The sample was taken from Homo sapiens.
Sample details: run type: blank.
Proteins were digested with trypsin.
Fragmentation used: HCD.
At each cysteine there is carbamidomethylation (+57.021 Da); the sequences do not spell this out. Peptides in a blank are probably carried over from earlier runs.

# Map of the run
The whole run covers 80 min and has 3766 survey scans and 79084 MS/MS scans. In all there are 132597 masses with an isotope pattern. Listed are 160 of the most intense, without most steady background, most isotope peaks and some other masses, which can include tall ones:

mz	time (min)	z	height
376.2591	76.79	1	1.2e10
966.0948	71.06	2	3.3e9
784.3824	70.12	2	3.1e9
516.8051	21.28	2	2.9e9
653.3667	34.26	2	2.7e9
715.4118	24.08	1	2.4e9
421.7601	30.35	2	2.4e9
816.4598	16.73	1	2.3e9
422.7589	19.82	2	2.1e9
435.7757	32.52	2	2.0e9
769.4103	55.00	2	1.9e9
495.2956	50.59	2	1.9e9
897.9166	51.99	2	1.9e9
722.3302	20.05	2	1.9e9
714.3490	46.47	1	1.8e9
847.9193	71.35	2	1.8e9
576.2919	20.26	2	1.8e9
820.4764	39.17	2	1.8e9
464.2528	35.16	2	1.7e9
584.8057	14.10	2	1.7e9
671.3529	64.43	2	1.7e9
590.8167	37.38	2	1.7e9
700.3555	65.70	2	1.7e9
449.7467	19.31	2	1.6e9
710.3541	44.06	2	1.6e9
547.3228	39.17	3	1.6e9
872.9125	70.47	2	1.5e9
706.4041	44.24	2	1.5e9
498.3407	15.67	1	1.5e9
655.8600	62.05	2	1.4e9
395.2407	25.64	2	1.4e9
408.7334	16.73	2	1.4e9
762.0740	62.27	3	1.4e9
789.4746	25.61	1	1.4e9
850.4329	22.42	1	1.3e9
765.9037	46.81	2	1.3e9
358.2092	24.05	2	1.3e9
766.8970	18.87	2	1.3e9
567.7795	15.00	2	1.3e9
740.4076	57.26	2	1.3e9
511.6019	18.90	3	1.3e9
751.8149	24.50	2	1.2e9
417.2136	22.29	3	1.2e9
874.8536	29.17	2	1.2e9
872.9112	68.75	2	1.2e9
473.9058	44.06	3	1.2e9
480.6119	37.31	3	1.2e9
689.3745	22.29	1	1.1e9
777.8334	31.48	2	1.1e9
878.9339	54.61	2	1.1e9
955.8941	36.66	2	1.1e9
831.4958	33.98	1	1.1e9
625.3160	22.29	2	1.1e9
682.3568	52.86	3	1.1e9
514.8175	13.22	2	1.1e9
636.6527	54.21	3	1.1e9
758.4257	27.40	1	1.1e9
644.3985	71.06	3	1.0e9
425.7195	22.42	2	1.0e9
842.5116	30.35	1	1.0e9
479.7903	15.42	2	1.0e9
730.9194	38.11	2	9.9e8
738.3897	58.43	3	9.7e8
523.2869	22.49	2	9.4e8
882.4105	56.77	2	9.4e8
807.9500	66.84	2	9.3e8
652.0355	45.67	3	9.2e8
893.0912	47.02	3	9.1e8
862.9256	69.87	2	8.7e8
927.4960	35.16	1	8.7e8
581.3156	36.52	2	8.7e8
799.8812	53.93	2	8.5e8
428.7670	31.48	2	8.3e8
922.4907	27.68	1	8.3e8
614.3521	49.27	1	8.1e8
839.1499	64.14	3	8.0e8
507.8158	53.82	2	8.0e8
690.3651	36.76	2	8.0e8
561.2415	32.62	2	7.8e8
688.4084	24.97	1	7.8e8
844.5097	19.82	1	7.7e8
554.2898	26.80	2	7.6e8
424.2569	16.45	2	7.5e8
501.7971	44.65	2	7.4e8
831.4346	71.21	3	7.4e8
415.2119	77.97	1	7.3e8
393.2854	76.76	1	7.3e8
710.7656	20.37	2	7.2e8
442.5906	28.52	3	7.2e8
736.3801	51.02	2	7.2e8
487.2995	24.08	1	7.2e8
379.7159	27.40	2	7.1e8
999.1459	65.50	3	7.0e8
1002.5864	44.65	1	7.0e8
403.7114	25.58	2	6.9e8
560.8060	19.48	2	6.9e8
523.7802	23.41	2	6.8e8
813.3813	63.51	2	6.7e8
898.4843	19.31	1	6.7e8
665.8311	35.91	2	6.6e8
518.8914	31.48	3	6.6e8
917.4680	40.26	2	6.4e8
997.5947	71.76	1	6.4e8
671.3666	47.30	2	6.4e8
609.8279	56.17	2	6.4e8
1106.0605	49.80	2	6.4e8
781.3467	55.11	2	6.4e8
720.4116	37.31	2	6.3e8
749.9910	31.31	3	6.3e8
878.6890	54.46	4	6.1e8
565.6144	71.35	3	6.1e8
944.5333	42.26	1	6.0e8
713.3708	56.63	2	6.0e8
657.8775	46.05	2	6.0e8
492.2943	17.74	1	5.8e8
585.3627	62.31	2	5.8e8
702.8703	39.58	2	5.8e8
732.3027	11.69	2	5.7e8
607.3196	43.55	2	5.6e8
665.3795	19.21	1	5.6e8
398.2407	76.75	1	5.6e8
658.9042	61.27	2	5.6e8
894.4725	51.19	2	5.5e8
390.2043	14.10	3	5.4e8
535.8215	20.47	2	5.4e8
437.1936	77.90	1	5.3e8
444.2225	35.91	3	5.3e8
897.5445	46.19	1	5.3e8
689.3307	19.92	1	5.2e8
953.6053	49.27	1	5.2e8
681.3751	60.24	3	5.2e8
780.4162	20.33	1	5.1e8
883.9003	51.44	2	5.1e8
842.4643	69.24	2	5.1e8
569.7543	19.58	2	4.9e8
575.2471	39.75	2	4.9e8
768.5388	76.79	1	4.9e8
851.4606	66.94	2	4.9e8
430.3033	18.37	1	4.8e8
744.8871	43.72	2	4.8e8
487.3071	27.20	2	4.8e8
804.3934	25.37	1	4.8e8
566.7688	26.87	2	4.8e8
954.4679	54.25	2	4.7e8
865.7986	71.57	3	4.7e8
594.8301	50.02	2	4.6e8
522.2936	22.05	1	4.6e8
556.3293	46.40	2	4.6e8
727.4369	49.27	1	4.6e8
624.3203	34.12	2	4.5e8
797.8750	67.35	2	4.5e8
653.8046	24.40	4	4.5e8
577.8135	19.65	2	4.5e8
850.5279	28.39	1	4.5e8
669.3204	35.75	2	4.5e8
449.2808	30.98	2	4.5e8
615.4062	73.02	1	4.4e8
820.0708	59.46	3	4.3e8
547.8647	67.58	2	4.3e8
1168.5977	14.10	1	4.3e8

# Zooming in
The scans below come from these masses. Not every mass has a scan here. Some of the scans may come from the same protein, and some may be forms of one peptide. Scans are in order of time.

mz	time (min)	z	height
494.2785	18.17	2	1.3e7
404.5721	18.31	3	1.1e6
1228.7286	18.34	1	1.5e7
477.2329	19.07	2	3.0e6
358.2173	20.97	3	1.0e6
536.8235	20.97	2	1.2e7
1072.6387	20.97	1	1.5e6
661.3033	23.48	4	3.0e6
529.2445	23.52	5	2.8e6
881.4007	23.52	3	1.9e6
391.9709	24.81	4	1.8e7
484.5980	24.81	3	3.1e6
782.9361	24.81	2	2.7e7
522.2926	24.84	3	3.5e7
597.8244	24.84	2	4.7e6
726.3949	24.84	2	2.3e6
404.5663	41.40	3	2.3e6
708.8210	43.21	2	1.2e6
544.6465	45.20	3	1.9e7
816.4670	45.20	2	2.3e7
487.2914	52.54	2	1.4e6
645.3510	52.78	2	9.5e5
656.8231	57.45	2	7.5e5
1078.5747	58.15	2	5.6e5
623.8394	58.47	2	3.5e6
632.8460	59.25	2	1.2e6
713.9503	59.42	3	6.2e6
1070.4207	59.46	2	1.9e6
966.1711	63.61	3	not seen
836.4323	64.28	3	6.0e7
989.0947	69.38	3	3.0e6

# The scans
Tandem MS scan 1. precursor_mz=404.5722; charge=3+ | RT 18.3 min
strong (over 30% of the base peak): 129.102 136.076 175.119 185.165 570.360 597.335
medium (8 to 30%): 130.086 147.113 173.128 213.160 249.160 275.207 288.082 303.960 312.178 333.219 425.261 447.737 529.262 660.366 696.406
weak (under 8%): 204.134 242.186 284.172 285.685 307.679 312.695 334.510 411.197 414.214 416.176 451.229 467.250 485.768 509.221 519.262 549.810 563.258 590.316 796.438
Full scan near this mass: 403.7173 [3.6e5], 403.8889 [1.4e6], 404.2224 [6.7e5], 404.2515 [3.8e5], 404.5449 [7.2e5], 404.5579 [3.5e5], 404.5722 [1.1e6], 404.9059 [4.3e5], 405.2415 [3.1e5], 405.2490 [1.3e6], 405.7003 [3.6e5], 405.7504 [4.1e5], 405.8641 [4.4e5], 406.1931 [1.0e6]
Assignments:
147.113 → y1 +K
275.207 → y2 +K
570.360 → y5 +Q(-nh3)AI
285.685 → y5++
485.768 → y9++
549.810 → y10++ +K
242.186 → b2 +LK
529.262 → b5 +GDD
129.102 → y1-H2O
130.086 → y1-NH3
288.082 → internal GDD
416.176 → internal KGDD
Plausible peptides:
- LKGDDLQ(-nh3)AIKK, 0.70
From: Heterogeneous nuclear ribonucleoproteins C1/C2 (HNRNPC, P07910), if the peptide is right

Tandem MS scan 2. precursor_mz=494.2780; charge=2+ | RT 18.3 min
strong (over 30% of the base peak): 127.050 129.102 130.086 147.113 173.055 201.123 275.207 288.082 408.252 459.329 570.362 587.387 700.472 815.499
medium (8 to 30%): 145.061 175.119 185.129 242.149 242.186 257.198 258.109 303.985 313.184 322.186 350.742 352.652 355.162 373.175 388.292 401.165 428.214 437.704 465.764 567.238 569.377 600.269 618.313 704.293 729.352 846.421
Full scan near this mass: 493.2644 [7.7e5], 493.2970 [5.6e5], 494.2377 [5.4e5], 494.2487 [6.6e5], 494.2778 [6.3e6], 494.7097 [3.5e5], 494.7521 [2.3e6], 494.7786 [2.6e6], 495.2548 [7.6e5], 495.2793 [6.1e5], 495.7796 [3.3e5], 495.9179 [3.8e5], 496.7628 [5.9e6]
Assignments:
147.113 → y1 +K
275.207 → y2 +K
388.292 → y3 +I
459.329 → y4 +A
587.387 → y5 +Q
700.472 → y6 +L
350.742 → y6++
815.499 → y7 +D
408.252 → y7++
465.764 → y8++ +D
173.055 → b2 +GD
288.082 → b3 +D
401.165 → b4 +L
600.269 → b6 +QA
129.102 → y1-H2O
130.086 → y1-NH3
257.198 → y2-H2O
570.362 → y5-NH3
145.061 → a2
185.129 → internal AI
242.149 → internal LQ
242.186 → internal IK
313.184 → internal LQA
428.214 → internal DLQA
Plausible peptides:
- GDDLQAIKK, 0.99
From: Heterogeneous nuclear ribonucleoproteins C1/C2 (HNRNPC, P07910)

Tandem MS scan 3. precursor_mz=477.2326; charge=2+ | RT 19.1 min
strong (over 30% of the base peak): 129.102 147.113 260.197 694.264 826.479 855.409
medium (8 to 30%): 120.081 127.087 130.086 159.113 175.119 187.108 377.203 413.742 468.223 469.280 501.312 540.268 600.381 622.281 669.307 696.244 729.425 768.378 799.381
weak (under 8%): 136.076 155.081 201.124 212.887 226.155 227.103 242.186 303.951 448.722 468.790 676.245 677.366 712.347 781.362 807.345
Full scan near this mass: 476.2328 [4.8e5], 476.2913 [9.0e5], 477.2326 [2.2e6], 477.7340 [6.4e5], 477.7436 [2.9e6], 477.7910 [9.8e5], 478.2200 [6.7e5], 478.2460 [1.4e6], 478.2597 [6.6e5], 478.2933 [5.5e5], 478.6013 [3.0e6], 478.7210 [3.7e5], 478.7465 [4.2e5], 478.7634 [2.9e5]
Assignments:
147.113 → y1 +K
260.197 → y2 +I
712.347 → y6
799.381 → y7 +S
448.722 → y8++ +P
155.081 → b2 +GP
694.264 → b7
807.345 → b8 +I
129.102 → y1-H2O
130.086 → y1-NH3
242.186 → y2-H2O
781.362 → y7-H2O
127.087 → a2
468.223 → prec-H2O++
159.113 → internal SV-CO
187.108 → internal SV
Plausible peptides:
- GPSSVEDIK with a sodium ion in place of a proton (+21.982 Da); the site is not settled, 0.90
From: Nucleophosmin (NPM1, P06748)

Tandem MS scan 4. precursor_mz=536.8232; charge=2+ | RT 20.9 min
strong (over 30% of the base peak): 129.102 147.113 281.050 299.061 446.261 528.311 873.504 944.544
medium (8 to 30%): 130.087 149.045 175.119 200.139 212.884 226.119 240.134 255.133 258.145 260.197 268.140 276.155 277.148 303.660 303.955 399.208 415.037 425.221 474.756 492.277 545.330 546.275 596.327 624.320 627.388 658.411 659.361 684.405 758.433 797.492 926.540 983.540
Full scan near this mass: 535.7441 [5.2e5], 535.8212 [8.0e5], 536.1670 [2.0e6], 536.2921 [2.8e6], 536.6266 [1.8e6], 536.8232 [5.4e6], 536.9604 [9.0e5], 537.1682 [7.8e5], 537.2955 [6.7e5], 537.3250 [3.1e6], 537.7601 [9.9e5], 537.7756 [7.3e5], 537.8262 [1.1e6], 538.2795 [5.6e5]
Assignments:
147.113 → y1 +K
276.155 → y2 +E
446.261 → y4 +GI
545.330 → y5 +V
658.411 → y6 +L
873.504 → y8 +SQ
944.544 → y9 +A
200.139 → b2 +KA
528.311 → b5 +SQL
627.388 → b6 +V
684.405 → b7 +G
797.492 → b8 +I
926.540 → b9 +E
129.102 → y1-H2O
130.087 → y1-NH3
258.145 → y2-H2O
Plausible peptides:
- KASQLVGIEK, 0.99
From: Ubiquitin-conjugating enzyme E2 T (UBE2T, Q9NPD8)

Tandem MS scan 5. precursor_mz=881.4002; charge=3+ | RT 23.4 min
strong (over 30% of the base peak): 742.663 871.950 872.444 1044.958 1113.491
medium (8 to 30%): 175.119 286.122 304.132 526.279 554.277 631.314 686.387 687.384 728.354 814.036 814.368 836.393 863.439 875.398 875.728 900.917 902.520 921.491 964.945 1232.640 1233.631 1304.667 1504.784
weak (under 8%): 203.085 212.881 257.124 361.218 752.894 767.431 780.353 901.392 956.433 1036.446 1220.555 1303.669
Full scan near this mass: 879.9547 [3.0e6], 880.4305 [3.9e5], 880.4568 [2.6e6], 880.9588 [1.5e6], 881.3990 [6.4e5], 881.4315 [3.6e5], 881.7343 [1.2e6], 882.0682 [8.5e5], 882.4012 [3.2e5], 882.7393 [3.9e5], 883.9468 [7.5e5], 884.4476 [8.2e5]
Assignments:
175.119 → y1 +R
631.314 → y9++
728.354 → y11++ +GH
836.393 → y13++ +SE
900.917 → y14++ +E
964.945 → y15++ +Q
1044.958 → y16++ +C
1113.491 → y17++ +H
780.353 → y18+++ +L
1220.555 → y19++ +T
814.036 → y19+++
203.085 → b2 +MA
304.132 → b3 +T
554.277 → b5 +LH
956.433 → y15-NH3++
1036.446 → y16-NH3++
286.122 → b3-H2O
526.279 → a5
875.398 → prec-H2O+++
875.728 → prec-NH3+++
814.368 → y19+++ iso1
Plausible peptides:
- MATLHCQESEGHPRPHYSWYR, 0.99
From: Junctional adhesion molecule C (JAM3, Q9BX67)

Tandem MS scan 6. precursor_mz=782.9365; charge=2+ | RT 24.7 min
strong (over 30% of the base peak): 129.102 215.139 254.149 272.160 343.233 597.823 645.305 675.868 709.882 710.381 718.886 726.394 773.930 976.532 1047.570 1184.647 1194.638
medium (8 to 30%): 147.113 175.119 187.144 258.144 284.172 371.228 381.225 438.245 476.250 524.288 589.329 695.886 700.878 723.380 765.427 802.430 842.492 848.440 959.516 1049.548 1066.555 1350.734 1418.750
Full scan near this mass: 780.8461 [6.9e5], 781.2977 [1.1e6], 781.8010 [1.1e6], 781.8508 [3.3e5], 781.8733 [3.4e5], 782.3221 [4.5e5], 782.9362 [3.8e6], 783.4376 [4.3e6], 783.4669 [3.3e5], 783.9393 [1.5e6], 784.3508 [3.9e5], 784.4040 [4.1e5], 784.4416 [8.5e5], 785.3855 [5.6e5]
Assignments:
147.113 → y1 +K
284.172 → y2 +H
381.225 → y3 +P
438.245 → y4 +G
723.380 → y7 +PST
976.532 → y9 +PR
1047.570 → y10 +A
524.288 → y10++
1194.638 → y11 +F
597.823 → y11++
1350.734 → y13 +GV
675.868 → y13++
726.394 → y14++ +T
215.139 → b2 +LT
272.160 → b3 +G
371.228 → b4 +V
589.329 → b6 +FA
842.492 → b8 +PR
1184.647 → b12
1418.750 → b14 +PH
709.882 → b14++
129.102 → y1-H2O
959.516 → y9-NH3
254.149 → b3-H2O
700.878 → b14-H2O++
187.144 → a2
343.233 → a4
773.930 → prec-H2O++
258.144 → internal TGV
710.381 → b14++ iso1
Plausible peptides:
- LTGVFAPRPSTGPHK, 0.99
From: Small ribosomal subunit protein eS4, X isoform (RPS4X, P62701) (or a close relative)

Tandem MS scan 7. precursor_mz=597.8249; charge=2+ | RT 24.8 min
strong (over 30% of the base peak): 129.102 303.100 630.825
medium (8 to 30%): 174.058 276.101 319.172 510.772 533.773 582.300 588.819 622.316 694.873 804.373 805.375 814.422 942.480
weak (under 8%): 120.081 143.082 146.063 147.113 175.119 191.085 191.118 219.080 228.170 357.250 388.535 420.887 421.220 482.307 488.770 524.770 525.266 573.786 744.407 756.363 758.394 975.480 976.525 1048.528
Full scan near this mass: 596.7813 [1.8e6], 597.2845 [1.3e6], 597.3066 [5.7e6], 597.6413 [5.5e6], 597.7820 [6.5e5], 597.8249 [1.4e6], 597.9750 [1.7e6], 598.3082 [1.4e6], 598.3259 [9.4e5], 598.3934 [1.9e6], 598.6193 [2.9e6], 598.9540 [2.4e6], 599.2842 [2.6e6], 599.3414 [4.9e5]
Assignments:
147.113 → y1 +K
976.525 → y9
488.770 → y9++
814.422 → b8
1048.528 → b10 +PH
524.770 → b10++
129.102 → y1-H2O
421.220 → y4-NH3
191.118 → a2
588.819 → prec-H2O++
120.081 → Imm-F
Plausible peptides:
- FAPRPSTGPHK, 0.50
From: Small ribosomal subunit protein eS4, X isoform (RPS4X, P62701) (or a close relative), if the peptide is right

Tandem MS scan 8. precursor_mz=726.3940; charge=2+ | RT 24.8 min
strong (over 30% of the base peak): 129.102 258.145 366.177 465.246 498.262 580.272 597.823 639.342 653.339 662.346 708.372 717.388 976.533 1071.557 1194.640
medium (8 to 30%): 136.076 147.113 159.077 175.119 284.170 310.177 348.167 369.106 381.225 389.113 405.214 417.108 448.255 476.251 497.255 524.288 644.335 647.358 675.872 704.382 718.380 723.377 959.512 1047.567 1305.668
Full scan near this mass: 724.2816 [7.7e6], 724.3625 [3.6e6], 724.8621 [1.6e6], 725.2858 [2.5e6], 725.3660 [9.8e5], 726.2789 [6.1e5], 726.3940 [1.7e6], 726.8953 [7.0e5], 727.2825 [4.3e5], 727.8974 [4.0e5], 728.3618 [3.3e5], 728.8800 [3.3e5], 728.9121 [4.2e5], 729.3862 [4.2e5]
Relative to scan 6, this peptide measures about 113.09 Da lighter. The two peak together, so the shorter may have broken off the longer in the ion source. Shared peaks include that scan's y3, y7, y9, y10, y10++, y11, y11++ and y13++. Moved by the same mass: that scan's b3 to 159.077 (b2 here), b4 to 258.145 (b3 here), b6 to 476.251 (b5 here), b12 to 1071.557 (b11 here), b14 to 1305.668 (b13 here).
Assignments:
147.113 → y1 +K
284.170 → y2 +H
381.225 → y3 +P
723.377 → y7
976.533 → y9 +PR
1047.567 → y10 +A
524.288 → y10++
1194.640 → y11 +F
597.823 → y11++
647.358 → y12++ +V
675.872 → y13++ +G
159.077 → b2 +TG
258.145 → b3 +V
405.214 → b4 +F
476.251 → b5 +A
1071.557 → b11
1305.668 → b13 +PH
653.339 → b13++
129.102 → y1-H2O
959.512 → y9-NH3
644.335 → b13-H2O++
448.255 → a5
717.388 → prec-H2O++
Plausible peptides:
- TGVFAPRPSTGPHK, 0.99
From: Small ribosomal subunit protein eS4, X isoform (RPS4X, P62701) (or a close relative)

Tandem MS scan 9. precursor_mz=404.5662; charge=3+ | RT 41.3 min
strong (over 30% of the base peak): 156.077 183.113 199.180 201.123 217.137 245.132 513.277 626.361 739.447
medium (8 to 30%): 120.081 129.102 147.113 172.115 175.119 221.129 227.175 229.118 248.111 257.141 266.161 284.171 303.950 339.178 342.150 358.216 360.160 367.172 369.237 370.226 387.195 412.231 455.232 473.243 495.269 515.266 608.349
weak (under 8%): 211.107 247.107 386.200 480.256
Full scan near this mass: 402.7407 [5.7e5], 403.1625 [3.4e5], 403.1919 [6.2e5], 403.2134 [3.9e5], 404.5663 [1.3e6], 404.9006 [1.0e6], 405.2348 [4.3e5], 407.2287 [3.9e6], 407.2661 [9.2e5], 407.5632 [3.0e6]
Assignments:
147.113 → y1 +K
284.171 → y2 +H
412.231 → y4 +GA
513.277 → y5 +T
257.141 → y5++
626.361 → y6 +I
739.447 → y7 +L
370.226 → y7++
229.118 → b2 +EV
360.160 → b3 +M
473.243 → b4 +I
129.102 → y1-H2O
266.161 → y2-H2O
495.269 → y5-H2O
608.349 → y6-H2O
211.107 → b2-H2O
342.150 → b3-H2O
455.232 → b4-H2O
201.123 → a2
199.180 → internal IL-CO
217.137 → internal MI-CO
227.175 → internal IL
245.132 → internal MI
358.216 → internal MIL
367.172 → internal TGAH
Plausible peptides:
- EVMILITGAHK, 0.99
From: Glucosamine-6-phosphate deaminase 1 (GNPDA1, P46926) (or a close relative)

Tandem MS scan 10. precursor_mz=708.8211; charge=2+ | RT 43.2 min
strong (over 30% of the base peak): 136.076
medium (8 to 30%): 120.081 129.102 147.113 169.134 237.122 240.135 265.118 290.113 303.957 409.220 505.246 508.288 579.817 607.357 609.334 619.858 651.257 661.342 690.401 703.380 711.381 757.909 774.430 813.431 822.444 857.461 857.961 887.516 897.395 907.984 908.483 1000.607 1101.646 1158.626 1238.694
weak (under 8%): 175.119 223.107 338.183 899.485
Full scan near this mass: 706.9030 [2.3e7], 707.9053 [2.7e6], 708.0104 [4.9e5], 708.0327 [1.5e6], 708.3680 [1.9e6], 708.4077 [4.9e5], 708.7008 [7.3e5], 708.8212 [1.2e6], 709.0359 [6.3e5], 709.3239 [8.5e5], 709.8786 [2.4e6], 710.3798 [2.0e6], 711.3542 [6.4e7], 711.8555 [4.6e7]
Assignments:
147.113 → y1 +K
651.257 → y5
897.395 → y7 +FV
129.102 → y1-H2O
120.081 → Imm-F
136.076 → Imm-Y
Plausible peptides:
- ENYLFVCSCPK, 0.90
From: Protein-lysine N-trimethyltransferase SMYD5 (SMYD5, Q6GMV2)
Likely co-fragmented peptide: GSYTAQFEHTILLRPTCK/3 at m/z 708.03, with y4 505.246, y5 661.342, y6 774.430, y7 887.516, y9 1101.646

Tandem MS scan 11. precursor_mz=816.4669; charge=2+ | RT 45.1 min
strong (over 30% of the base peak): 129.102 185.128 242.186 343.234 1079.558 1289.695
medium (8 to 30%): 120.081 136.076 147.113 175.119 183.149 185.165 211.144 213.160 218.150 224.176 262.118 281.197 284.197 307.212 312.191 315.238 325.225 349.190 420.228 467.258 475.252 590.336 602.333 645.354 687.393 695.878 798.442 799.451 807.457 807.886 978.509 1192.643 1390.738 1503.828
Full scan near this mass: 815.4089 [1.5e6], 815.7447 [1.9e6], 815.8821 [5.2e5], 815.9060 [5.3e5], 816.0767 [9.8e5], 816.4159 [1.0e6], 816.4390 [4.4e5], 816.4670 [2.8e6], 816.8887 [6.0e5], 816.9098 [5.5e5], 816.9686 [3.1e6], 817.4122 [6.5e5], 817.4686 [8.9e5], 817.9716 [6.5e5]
Assignments:
147.113 → y1 +K
218.150 → y2 +A
349.190 → y3 +M
420.228 → y4 +A
590.336 → y6 +GL
978.509 → y9 +YPQ
1079.558 → y10 +T
1192.643 → y11 +I
1289.695 → y12 +P
645.354 → y12++
1390.738 → y13 +T
695.878 → y13++
1503.828 → y14 +L
242.186 → b2 +KL
343.234 → b3 +T
129.102 → y1-H2O
224.176 → b2-H2O
325.225 → b3-H2O
315.238 → a3
807.457 → prec-H2O++
183.149 → internal PI-CO
185.128 → internal LA
211.144 → internal PI
312.191 → internal LTP
475.252 → internal PITY
136.076 → Imm-Y
Plausible peptides:
- KLTPITYPQGLAMAK, 0.98
From: Ras-related C3 botulinum toxin substrate 1 (RAC1, P63000)

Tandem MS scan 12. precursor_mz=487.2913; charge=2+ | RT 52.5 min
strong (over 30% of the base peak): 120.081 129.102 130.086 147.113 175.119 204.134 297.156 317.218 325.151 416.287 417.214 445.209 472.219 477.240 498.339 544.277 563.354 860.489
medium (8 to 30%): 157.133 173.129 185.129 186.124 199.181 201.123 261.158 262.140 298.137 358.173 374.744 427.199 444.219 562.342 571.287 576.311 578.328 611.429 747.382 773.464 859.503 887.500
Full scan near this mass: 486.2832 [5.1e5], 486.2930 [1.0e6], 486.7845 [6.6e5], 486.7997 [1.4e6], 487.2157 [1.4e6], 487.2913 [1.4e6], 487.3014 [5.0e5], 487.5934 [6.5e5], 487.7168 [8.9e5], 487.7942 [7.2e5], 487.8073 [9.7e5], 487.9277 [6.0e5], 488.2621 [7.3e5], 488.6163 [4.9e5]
Assignments:
147.113 → y1 +K
204.134 → y2 +G
317.218 → y3 +I
416.287 → y4 +V
563.354 → y5 +F
860.489 → y8 +SN(-nh3)I
201.123 → b2 +LS
298.137 → b3 +N(-nh3)
129.102 → y1-H2O
130.086 → y1-NH3
186.124 → y2-H2O
173.129 → a2
261.158 → internal IF
445.209 → internal SN(-nh3)IF
120.081 → Imm-F
Plausible peptides:
- LSN(-nh3)IFVIGK, 0.60
From: Small ribosomal subunit protein eS4, X isoform (RPS4X, P62701), if the peptide is right

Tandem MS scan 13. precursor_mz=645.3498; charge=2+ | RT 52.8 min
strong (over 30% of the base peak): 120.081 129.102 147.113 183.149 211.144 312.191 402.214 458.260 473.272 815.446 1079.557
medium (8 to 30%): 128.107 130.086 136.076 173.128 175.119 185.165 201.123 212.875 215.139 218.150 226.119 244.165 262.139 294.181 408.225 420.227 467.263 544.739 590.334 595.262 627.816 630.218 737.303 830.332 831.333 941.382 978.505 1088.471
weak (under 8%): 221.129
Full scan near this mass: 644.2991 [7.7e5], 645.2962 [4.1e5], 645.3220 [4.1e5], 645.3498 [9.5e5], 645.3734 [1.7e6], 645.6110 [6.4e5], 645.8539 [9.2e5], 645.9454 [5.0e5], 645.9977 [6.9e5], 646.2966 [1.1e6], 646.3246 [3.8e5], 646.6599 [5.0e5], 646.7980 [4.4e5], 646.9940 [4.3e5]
Relative to scan 11, this peptide measures about 342.23 Da lighter. Shared peaks include scan 11's y1, y2, y4, y6, y9 and y10.
Assignments:
147.113 → y1 +K
218.150 → y2 +A
420.227 → y4 +AM
590.334 → y6 +GL
815.446 → y8 +PQ
408.225 → y8++
978.505 → y9 +Y
1079.557 → y10 +T
211.144 → b2 +PI
312.191 → b3 +T
129.102 → y1-H2O
130.086 → y1-NH3
201.123 → y2-NH3
402.214 → y4-H2O
294.181 → b3-H2O
183.149 → a2
215.139 → internal IT
226.119 → internal PQ
467.263 → internal PQGLA
136.076 → Imm-Y
Plausible peptides:
- PITYPQGLAMAK, 0.99
From: Ras-related C3 botulinum toxin substrate 1 (RAC1, P63000)

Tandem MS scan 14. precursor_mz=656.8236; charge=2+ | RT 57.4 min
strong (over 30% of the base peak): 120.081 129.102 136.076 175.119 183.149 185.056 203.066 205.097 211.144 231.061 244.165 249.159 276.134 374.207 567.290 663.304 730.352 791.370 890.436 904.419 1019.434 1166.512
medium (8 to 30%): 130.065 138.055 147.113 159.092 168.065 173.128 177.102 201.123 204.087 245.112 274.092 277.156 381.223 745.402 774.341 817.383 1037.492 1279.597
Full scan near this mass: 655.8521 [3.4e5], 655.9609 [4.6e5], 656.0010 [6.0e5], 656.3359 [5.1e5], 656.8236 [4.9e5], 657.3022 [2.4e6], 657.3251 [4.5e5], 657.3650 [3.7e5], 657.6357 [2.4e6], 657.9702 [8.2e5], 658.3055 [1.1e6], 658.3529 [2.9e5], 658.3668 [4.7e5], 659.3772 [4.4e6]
Assignments:
175.119 → y1 +R
663.304 → y5
791.370 → y6 +Q
890.436 → y7 +V
1037.492 → y8 +F
205.097 → b2 +GF
276.134 → b3 +A
774.341 → y6-NH3
177.102 → a2
120.081 → Imm-F
136.076 → Imm-Y
Plausible peptides:
- GFAFVQYVN(-nh3)ER, 0.65
From: Heterogeneous nuclear ribonucleoproteins C1/C2 (HNRNPC, P07910), if the peptide is right

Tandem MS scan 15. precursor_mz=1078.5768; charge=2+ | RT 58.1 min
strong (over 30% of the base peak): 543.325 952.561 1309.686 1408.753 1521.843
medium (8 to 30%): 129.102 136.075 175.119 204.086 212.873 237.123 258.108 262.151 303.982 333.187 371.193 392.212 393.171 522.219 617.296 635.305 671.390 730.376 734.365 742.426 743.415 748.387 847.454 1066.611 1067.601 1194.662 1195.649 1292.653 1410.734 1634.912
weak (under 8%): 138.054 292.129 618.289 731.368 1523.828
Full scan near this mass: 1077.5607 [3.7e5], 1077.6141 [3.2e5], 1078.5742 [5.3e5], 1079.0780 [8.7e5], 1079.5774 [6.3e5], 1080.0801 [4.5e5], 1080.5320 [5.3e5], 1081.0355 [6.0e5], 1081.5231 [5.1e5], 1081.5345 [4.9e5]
Assignments:
175.119 → y1 +R
262.151 → y2 +S
333.187 → y3 +A
543.325 → y5 +PL
671.390 → y6 +Q
742.426 → y7 +A
952.561 → y9 +PI
1066.611 → y10 +N
1194.662 → y11 +Q
1309.686 → y12 +N(deam)
1408.753 → y13 +V
1521.843 → y14 +L
1634.912 → y15 +L
393.171 → b3 +TYQ
522.219 → b4 +E
635.305 → b5 +L
748.387 → b6 +L
847.454 → b7 +V
1292.653 → y12-NH3
617.296 → b5-H2O
730.376 → b6-H2O
731.368 → b6-NH3
237.123 → a2
258.108 → internal QE
292.129 → internal YQ
371.193 → internal QEL
136.075 → Imm-Y
Plausible peptides:
- TYQELLVN(deam)QNPIAQPLASR, 0.50
- TYQELLVNQN(deam)PIAQPLASR, 0.45
Localization is not certain.
From: H/ACA ribonucleoprotein complex subunit 2 (NHP2, Q9NX24)

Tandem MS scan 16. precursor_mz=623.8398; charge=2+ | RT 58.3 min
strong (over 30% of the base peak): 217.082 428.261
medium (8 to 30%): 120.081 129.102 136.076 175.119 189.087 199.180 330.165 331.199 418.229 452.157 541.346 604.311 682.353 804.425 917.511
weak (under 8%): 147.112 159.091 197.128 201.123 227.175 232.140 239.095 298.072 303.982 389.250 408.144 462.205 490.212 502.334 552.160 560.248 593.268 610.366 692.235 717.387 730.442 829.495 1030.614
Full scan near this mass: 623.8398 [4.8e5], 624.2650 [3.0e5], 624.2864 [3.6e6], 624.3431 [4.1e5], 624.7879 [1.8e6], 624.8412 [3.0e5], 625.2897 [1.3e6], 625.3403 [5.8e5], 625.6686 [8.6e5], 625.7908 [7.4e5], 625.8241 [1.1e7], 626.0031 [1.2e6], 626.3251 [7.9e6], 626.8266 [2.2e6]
Assignments:
147.112 → y1 +K
604.311 → y5
717.387 → y6 +I
804.425 → y7 +S
917.511 → y8 +I
217.082 → b2 +SE
330.165 → b3 +L
129.102 → y1-H2O
201.123 → y2-NH3
189.087 → a2
120.081 → Imm-F
Plausible peptides:
- SELISIFQE(-h2o)AK, 0.85
From: Armadillo repeat-containing X-linked protein 5 (ARMCX5, Q6P1M9)

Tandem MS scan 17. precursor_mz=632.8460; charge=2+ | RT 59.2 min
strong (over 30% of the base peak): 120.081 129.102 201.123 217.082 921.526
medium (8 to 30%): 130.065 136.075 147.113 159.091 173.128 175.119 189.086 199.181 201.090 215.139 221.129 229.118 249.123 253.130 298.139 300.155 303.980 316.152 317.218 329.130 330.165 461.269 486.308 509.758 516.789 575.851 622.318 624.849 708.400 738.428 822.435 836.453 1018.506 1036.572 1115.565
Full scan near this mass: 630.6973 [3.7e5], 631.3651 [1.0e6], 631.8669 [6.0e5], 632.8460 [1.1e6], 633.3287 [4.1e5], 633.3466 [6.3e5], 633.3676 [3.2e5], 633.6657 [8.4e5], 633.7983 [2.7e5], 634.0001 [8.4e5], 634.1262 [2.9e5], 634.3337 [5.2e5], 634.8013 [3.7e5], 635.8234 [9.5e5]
Relative to scan 16, this peptide measures about 18.01 Da heavier. The peaks in common include scan 16's b2, b3 and y1. Shifted by that mass: that scan's y5 to 622.318, y7 to 822.435.
Assignments:
147.113 → y1 +K
622.318 → y5
822.435 → y7 +SI
217.082 → b2 +SE
330.165 → b3 +L
129.102 → y1-H2O
201.123 → y2-NH3
189.086 → a2
120.081 → Imm-F
Plausible peptides:
- SELISIFQEAK, 0.99
From: Armadillo repeat-containing X-linked protein 5 (ARMCX5, Q6P1M9)

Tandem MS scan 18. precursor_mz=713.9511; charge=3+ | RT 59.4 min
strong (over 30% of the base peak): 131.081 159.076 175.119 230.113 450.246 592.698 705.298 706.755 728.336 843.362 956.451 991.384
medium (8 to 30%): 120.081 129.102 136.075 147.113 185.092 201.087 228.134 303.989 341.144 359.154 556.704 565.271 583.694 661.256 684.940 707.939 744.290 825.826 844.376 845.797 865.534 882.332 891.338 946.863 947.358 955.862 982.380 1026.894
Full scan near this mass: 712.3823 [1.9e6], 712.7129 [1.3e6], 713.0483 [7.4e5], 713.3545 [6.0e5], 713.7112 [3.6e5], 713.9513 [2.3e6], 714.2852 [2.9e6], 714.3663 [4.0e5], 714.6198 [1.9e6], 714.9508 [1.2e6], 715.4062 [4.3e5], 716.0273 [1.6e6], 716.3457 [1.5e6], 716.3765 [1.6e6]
Assignments:
175.119 → y1 +R
450.246 → y3 +FQ
565.271 → y4 +D
728.336 → y5 +Y
843.362 → y6 +D
956.451 → y7 +L
744.290 → y12++
825.826 → y13++ +Y
891.338 → y14++ +M
955.862 → y15++ +E
991.384 → y16++ +A
661.256 → y16+++
1026.894 → y17++ +A
684.940 → y17+++
159.076 → b2 +SA
230.113 → b3 +A
359.154 → b4 +E
882.332 → y14-H2O++
946.863 → y15-H2O++
947.358 → y15-NH3++
982.380 → y16-H2O++
341.144 → b4-H2O
131.081 → a2
707.939 → prec-H2O+++
201.087 → internal AE
120.081 → Imm-F
136.075 → Imm-Y
Plausible peptides:
- SAAEMYGSSFDLDYDFQR + a calcium ion in place of two protons (+37.947 Da) (site open), 0.90
From: a variant or close relative of Heterogeneous nuclear ribonucleoproteins C1/C2 (HNRNPC, P07910)

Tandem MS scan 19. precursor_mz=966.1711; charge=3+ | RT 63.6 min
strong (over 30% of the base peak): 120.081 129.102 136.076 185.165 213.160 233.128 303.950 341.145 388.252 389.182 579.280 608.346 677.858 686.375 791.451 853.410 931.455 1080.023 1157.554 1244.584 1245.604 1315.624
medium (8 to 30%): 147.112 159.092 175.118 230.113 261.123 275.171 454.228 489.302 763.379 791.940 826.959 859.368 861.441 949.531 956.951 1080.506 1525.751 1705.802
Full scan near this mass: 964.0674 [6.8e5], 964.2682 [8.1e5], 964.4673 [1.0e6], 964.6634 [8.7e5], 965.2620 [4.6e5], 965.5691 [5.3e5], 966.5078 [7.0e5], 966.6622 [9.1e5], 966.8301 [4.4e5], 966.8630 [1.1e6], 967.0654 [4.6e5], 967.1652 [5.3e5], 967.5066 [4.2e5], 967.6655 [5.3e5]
Assignments:
175.118 → y1 +R
931.455 → y10
1157.554 → y12 +PE
579.280 → y12++
1244.584 → y13 +S
1315.624 → y14 +A
1525.751 → y16 +PL
763.379 → y16++
213.160 → b2 +VL
686.375 → b12++
791.451 → b14++ +PL
826.959 → b15++ +A
185.165 → a2
341.145 → internal PEGG
Plausible peptides:
- VLILEHMIGIHDPLASPEGGSGQDAALR, 0.90
From: Collagen alpha-1(XXVI) chain (COL26A1, Q96A83)

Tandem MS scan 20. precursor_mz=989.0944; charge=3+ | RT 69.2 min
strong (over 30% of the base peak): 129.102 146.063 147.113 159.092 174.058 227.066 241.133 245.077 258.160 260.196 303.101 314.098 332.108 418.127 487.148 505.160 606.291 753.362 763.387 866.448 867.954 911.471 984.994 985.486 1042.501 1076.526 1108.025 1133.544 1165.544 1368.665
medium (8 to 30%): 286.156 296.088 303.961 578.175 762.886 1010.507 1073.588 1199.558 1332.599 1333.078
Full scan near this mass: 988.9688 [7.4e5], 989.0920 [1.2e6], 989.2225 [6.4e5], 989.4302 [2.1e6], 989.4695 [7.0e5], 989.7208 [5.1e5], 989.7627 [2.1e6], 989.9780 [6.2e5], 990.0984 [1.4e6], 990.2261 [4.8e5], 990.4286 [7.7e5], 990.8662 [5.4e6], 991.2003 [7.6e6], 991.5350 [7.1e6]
Assignments:
147.113 → y1 +K
260.196 → y2 +L
606.291 → y5 +GCE
753.362 → y6 +F
866.448 → y7 +L
1368.665 → y11
762.886 → y12++ +R
867.954 → y14++ +PL
911.471 → y15++ +S
984.994 → y16++ +M(ox)
1042.501 → y17++ +D
1108.025 → y18++ +M
1165.544 → y19++ +D
174.058 → b1 +(ac)-M
303.101 → b2 +E
418.127 → b3 +D
505.160 → b4 +S
129.102 → y1-H2O
1010.507 → y17-CH4SO++
487.148 → b4-H2O
146.063 → a1
227.066 → internal ED-H2O
245.077 → internal ED
314.098 → internal EDS-H2O
332.108 → internal EDS
763.387 → y12++ iso1
Plausible peptides:
- (ac)-MEDSMDMDM(ox)SPLRPQNYLFGCELK, 0.98
From: Nucleophosmin (NPM1, P06748)

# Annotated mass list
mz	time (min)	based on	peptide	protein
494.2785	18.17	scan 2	GDDLQAIKK	HNRNPC
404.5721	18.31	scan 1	LKGDDLQ(-nh3)AIKK (uncertain)	HNRNPC, if the peptide is right
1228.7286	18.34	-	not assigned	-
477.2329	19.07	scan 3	GPSSVEDIK with a sodium ion in place of a proton (+21.982 Da); the site is not settled	NPM1
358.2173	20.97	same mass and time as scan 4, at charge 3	KASQLVGIEK	UBE2T
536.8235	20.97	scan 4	KASQLVGIEK	UBE2T
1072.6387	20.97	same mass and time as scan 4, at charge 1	KASQLVGIEK	UBE2T
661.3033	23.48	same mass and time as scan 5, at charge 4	MATLHCQESEGHPRPHYSWYR	JAM3
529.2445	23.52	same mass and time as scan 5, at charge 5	MATLHCQESEGHPRPHYSWYR	JAM3
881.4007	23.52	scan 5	MATLHCQESEGHPRPHYSWYR	JAM3
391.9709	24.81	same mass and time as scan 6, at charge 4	LTGVFAPRPSTGPHK	RPS4X (or a close relative)
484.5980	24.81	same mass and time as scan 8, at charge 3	TGVFAPRPSTGPHK	RPS4X (or a close relative)
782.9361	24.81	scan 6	LTGVFAPRPSTGPHK	RPS4X (or a close relative)
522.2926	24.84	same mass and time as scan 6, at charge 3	LTGVFAPRPSTGPHK	RPS4X (or a close relative)
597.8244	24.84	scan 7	FAPRPSTGPHK (only a guess)	RPS4X (or a close relative), if the peptide is right
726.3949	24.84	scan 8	TGVFAPRPSTGPHK	RPS4X (or a close relative)
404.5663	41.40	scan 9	EVMILITGAHK	GNPDA1 (or a close relative)
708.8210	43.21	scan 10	ENYLFVCSCPK	SMYD5
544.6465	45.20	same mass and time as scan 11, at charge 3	KLTPITYPQGLAMAK	RAC1
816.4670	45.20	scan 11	KLTPITYPQGLAMAK	RAC1
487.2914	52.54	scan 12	LSN(-nh3)IFVIGK (uncertain)	RPS4X, if the peptide is right
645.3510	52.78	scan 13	PITYPQGLAMAK	RAC1
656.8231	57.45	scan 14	GFAFVQYVN(-nh3)ER (uncertain)	HNRNPC, if the peptide is right
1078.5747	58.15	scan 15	TYQELLVN(deam)QNPIAQPLASR (site uncertain)	NHP2
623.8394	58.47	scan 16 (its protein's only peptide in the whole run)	SELISIFQE(-h2o)AK	ARMCX5 (rests on one peptide)
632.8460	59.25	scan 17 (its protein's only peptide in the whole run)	SELISIFQEAK	ARMCX5 (rests on one peptide)
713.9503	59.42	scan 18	SAAEMYGSSFDLDYDFQR, carrying a calcium ion in place of two protons (+37.947 Da) at an undetermined site	a variant or close relative of HNRNPC
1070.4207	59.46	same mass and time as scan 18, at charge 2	SAAEMYGSSFDLDYDFQR + a calcium ion in place of two protons (+37.947 Da) (site open)	a variant or close relative of HNRNPC
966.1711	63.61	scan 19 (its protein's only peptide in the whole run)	VLILEHMIGIHDPLASPEGGSGQDAALR	COL26A1 (rests on one peptide)
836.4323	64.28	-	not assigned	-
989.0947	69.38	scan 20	(ac)-MEDSMDMDM(ox)SPLRPQNYLFGCELK	NPM1

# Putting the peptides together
- Scans 2 and 18: 2 peptides of Heterogeneous nuclear ribonucleoproteins C1/C2 (HNRNPC, P07910) or of its close relatives. Scans 1 and 14 may belong here too.
- Scans 3 and 20: 2 peptides of Nucleophosmin (NPM1, P06748). These scans cover residues 1-24 and 240-248 of its 294 residues.
- Scans 6 and 8: 2 peptides of Small ribosomal subunit protein eS4, X isoform (RPS4X, P62701). These scans cover residues 23-37 of its 263 residues. Each could also come from a close relative. Scans 7 and 12 may belong here too.
- Scans 11 and 13: 2 peptides of Ras-related C3 botulinum toxin substrate 1 (RAC1, P63000). These scans cover residues 133-147 of its 192 residues.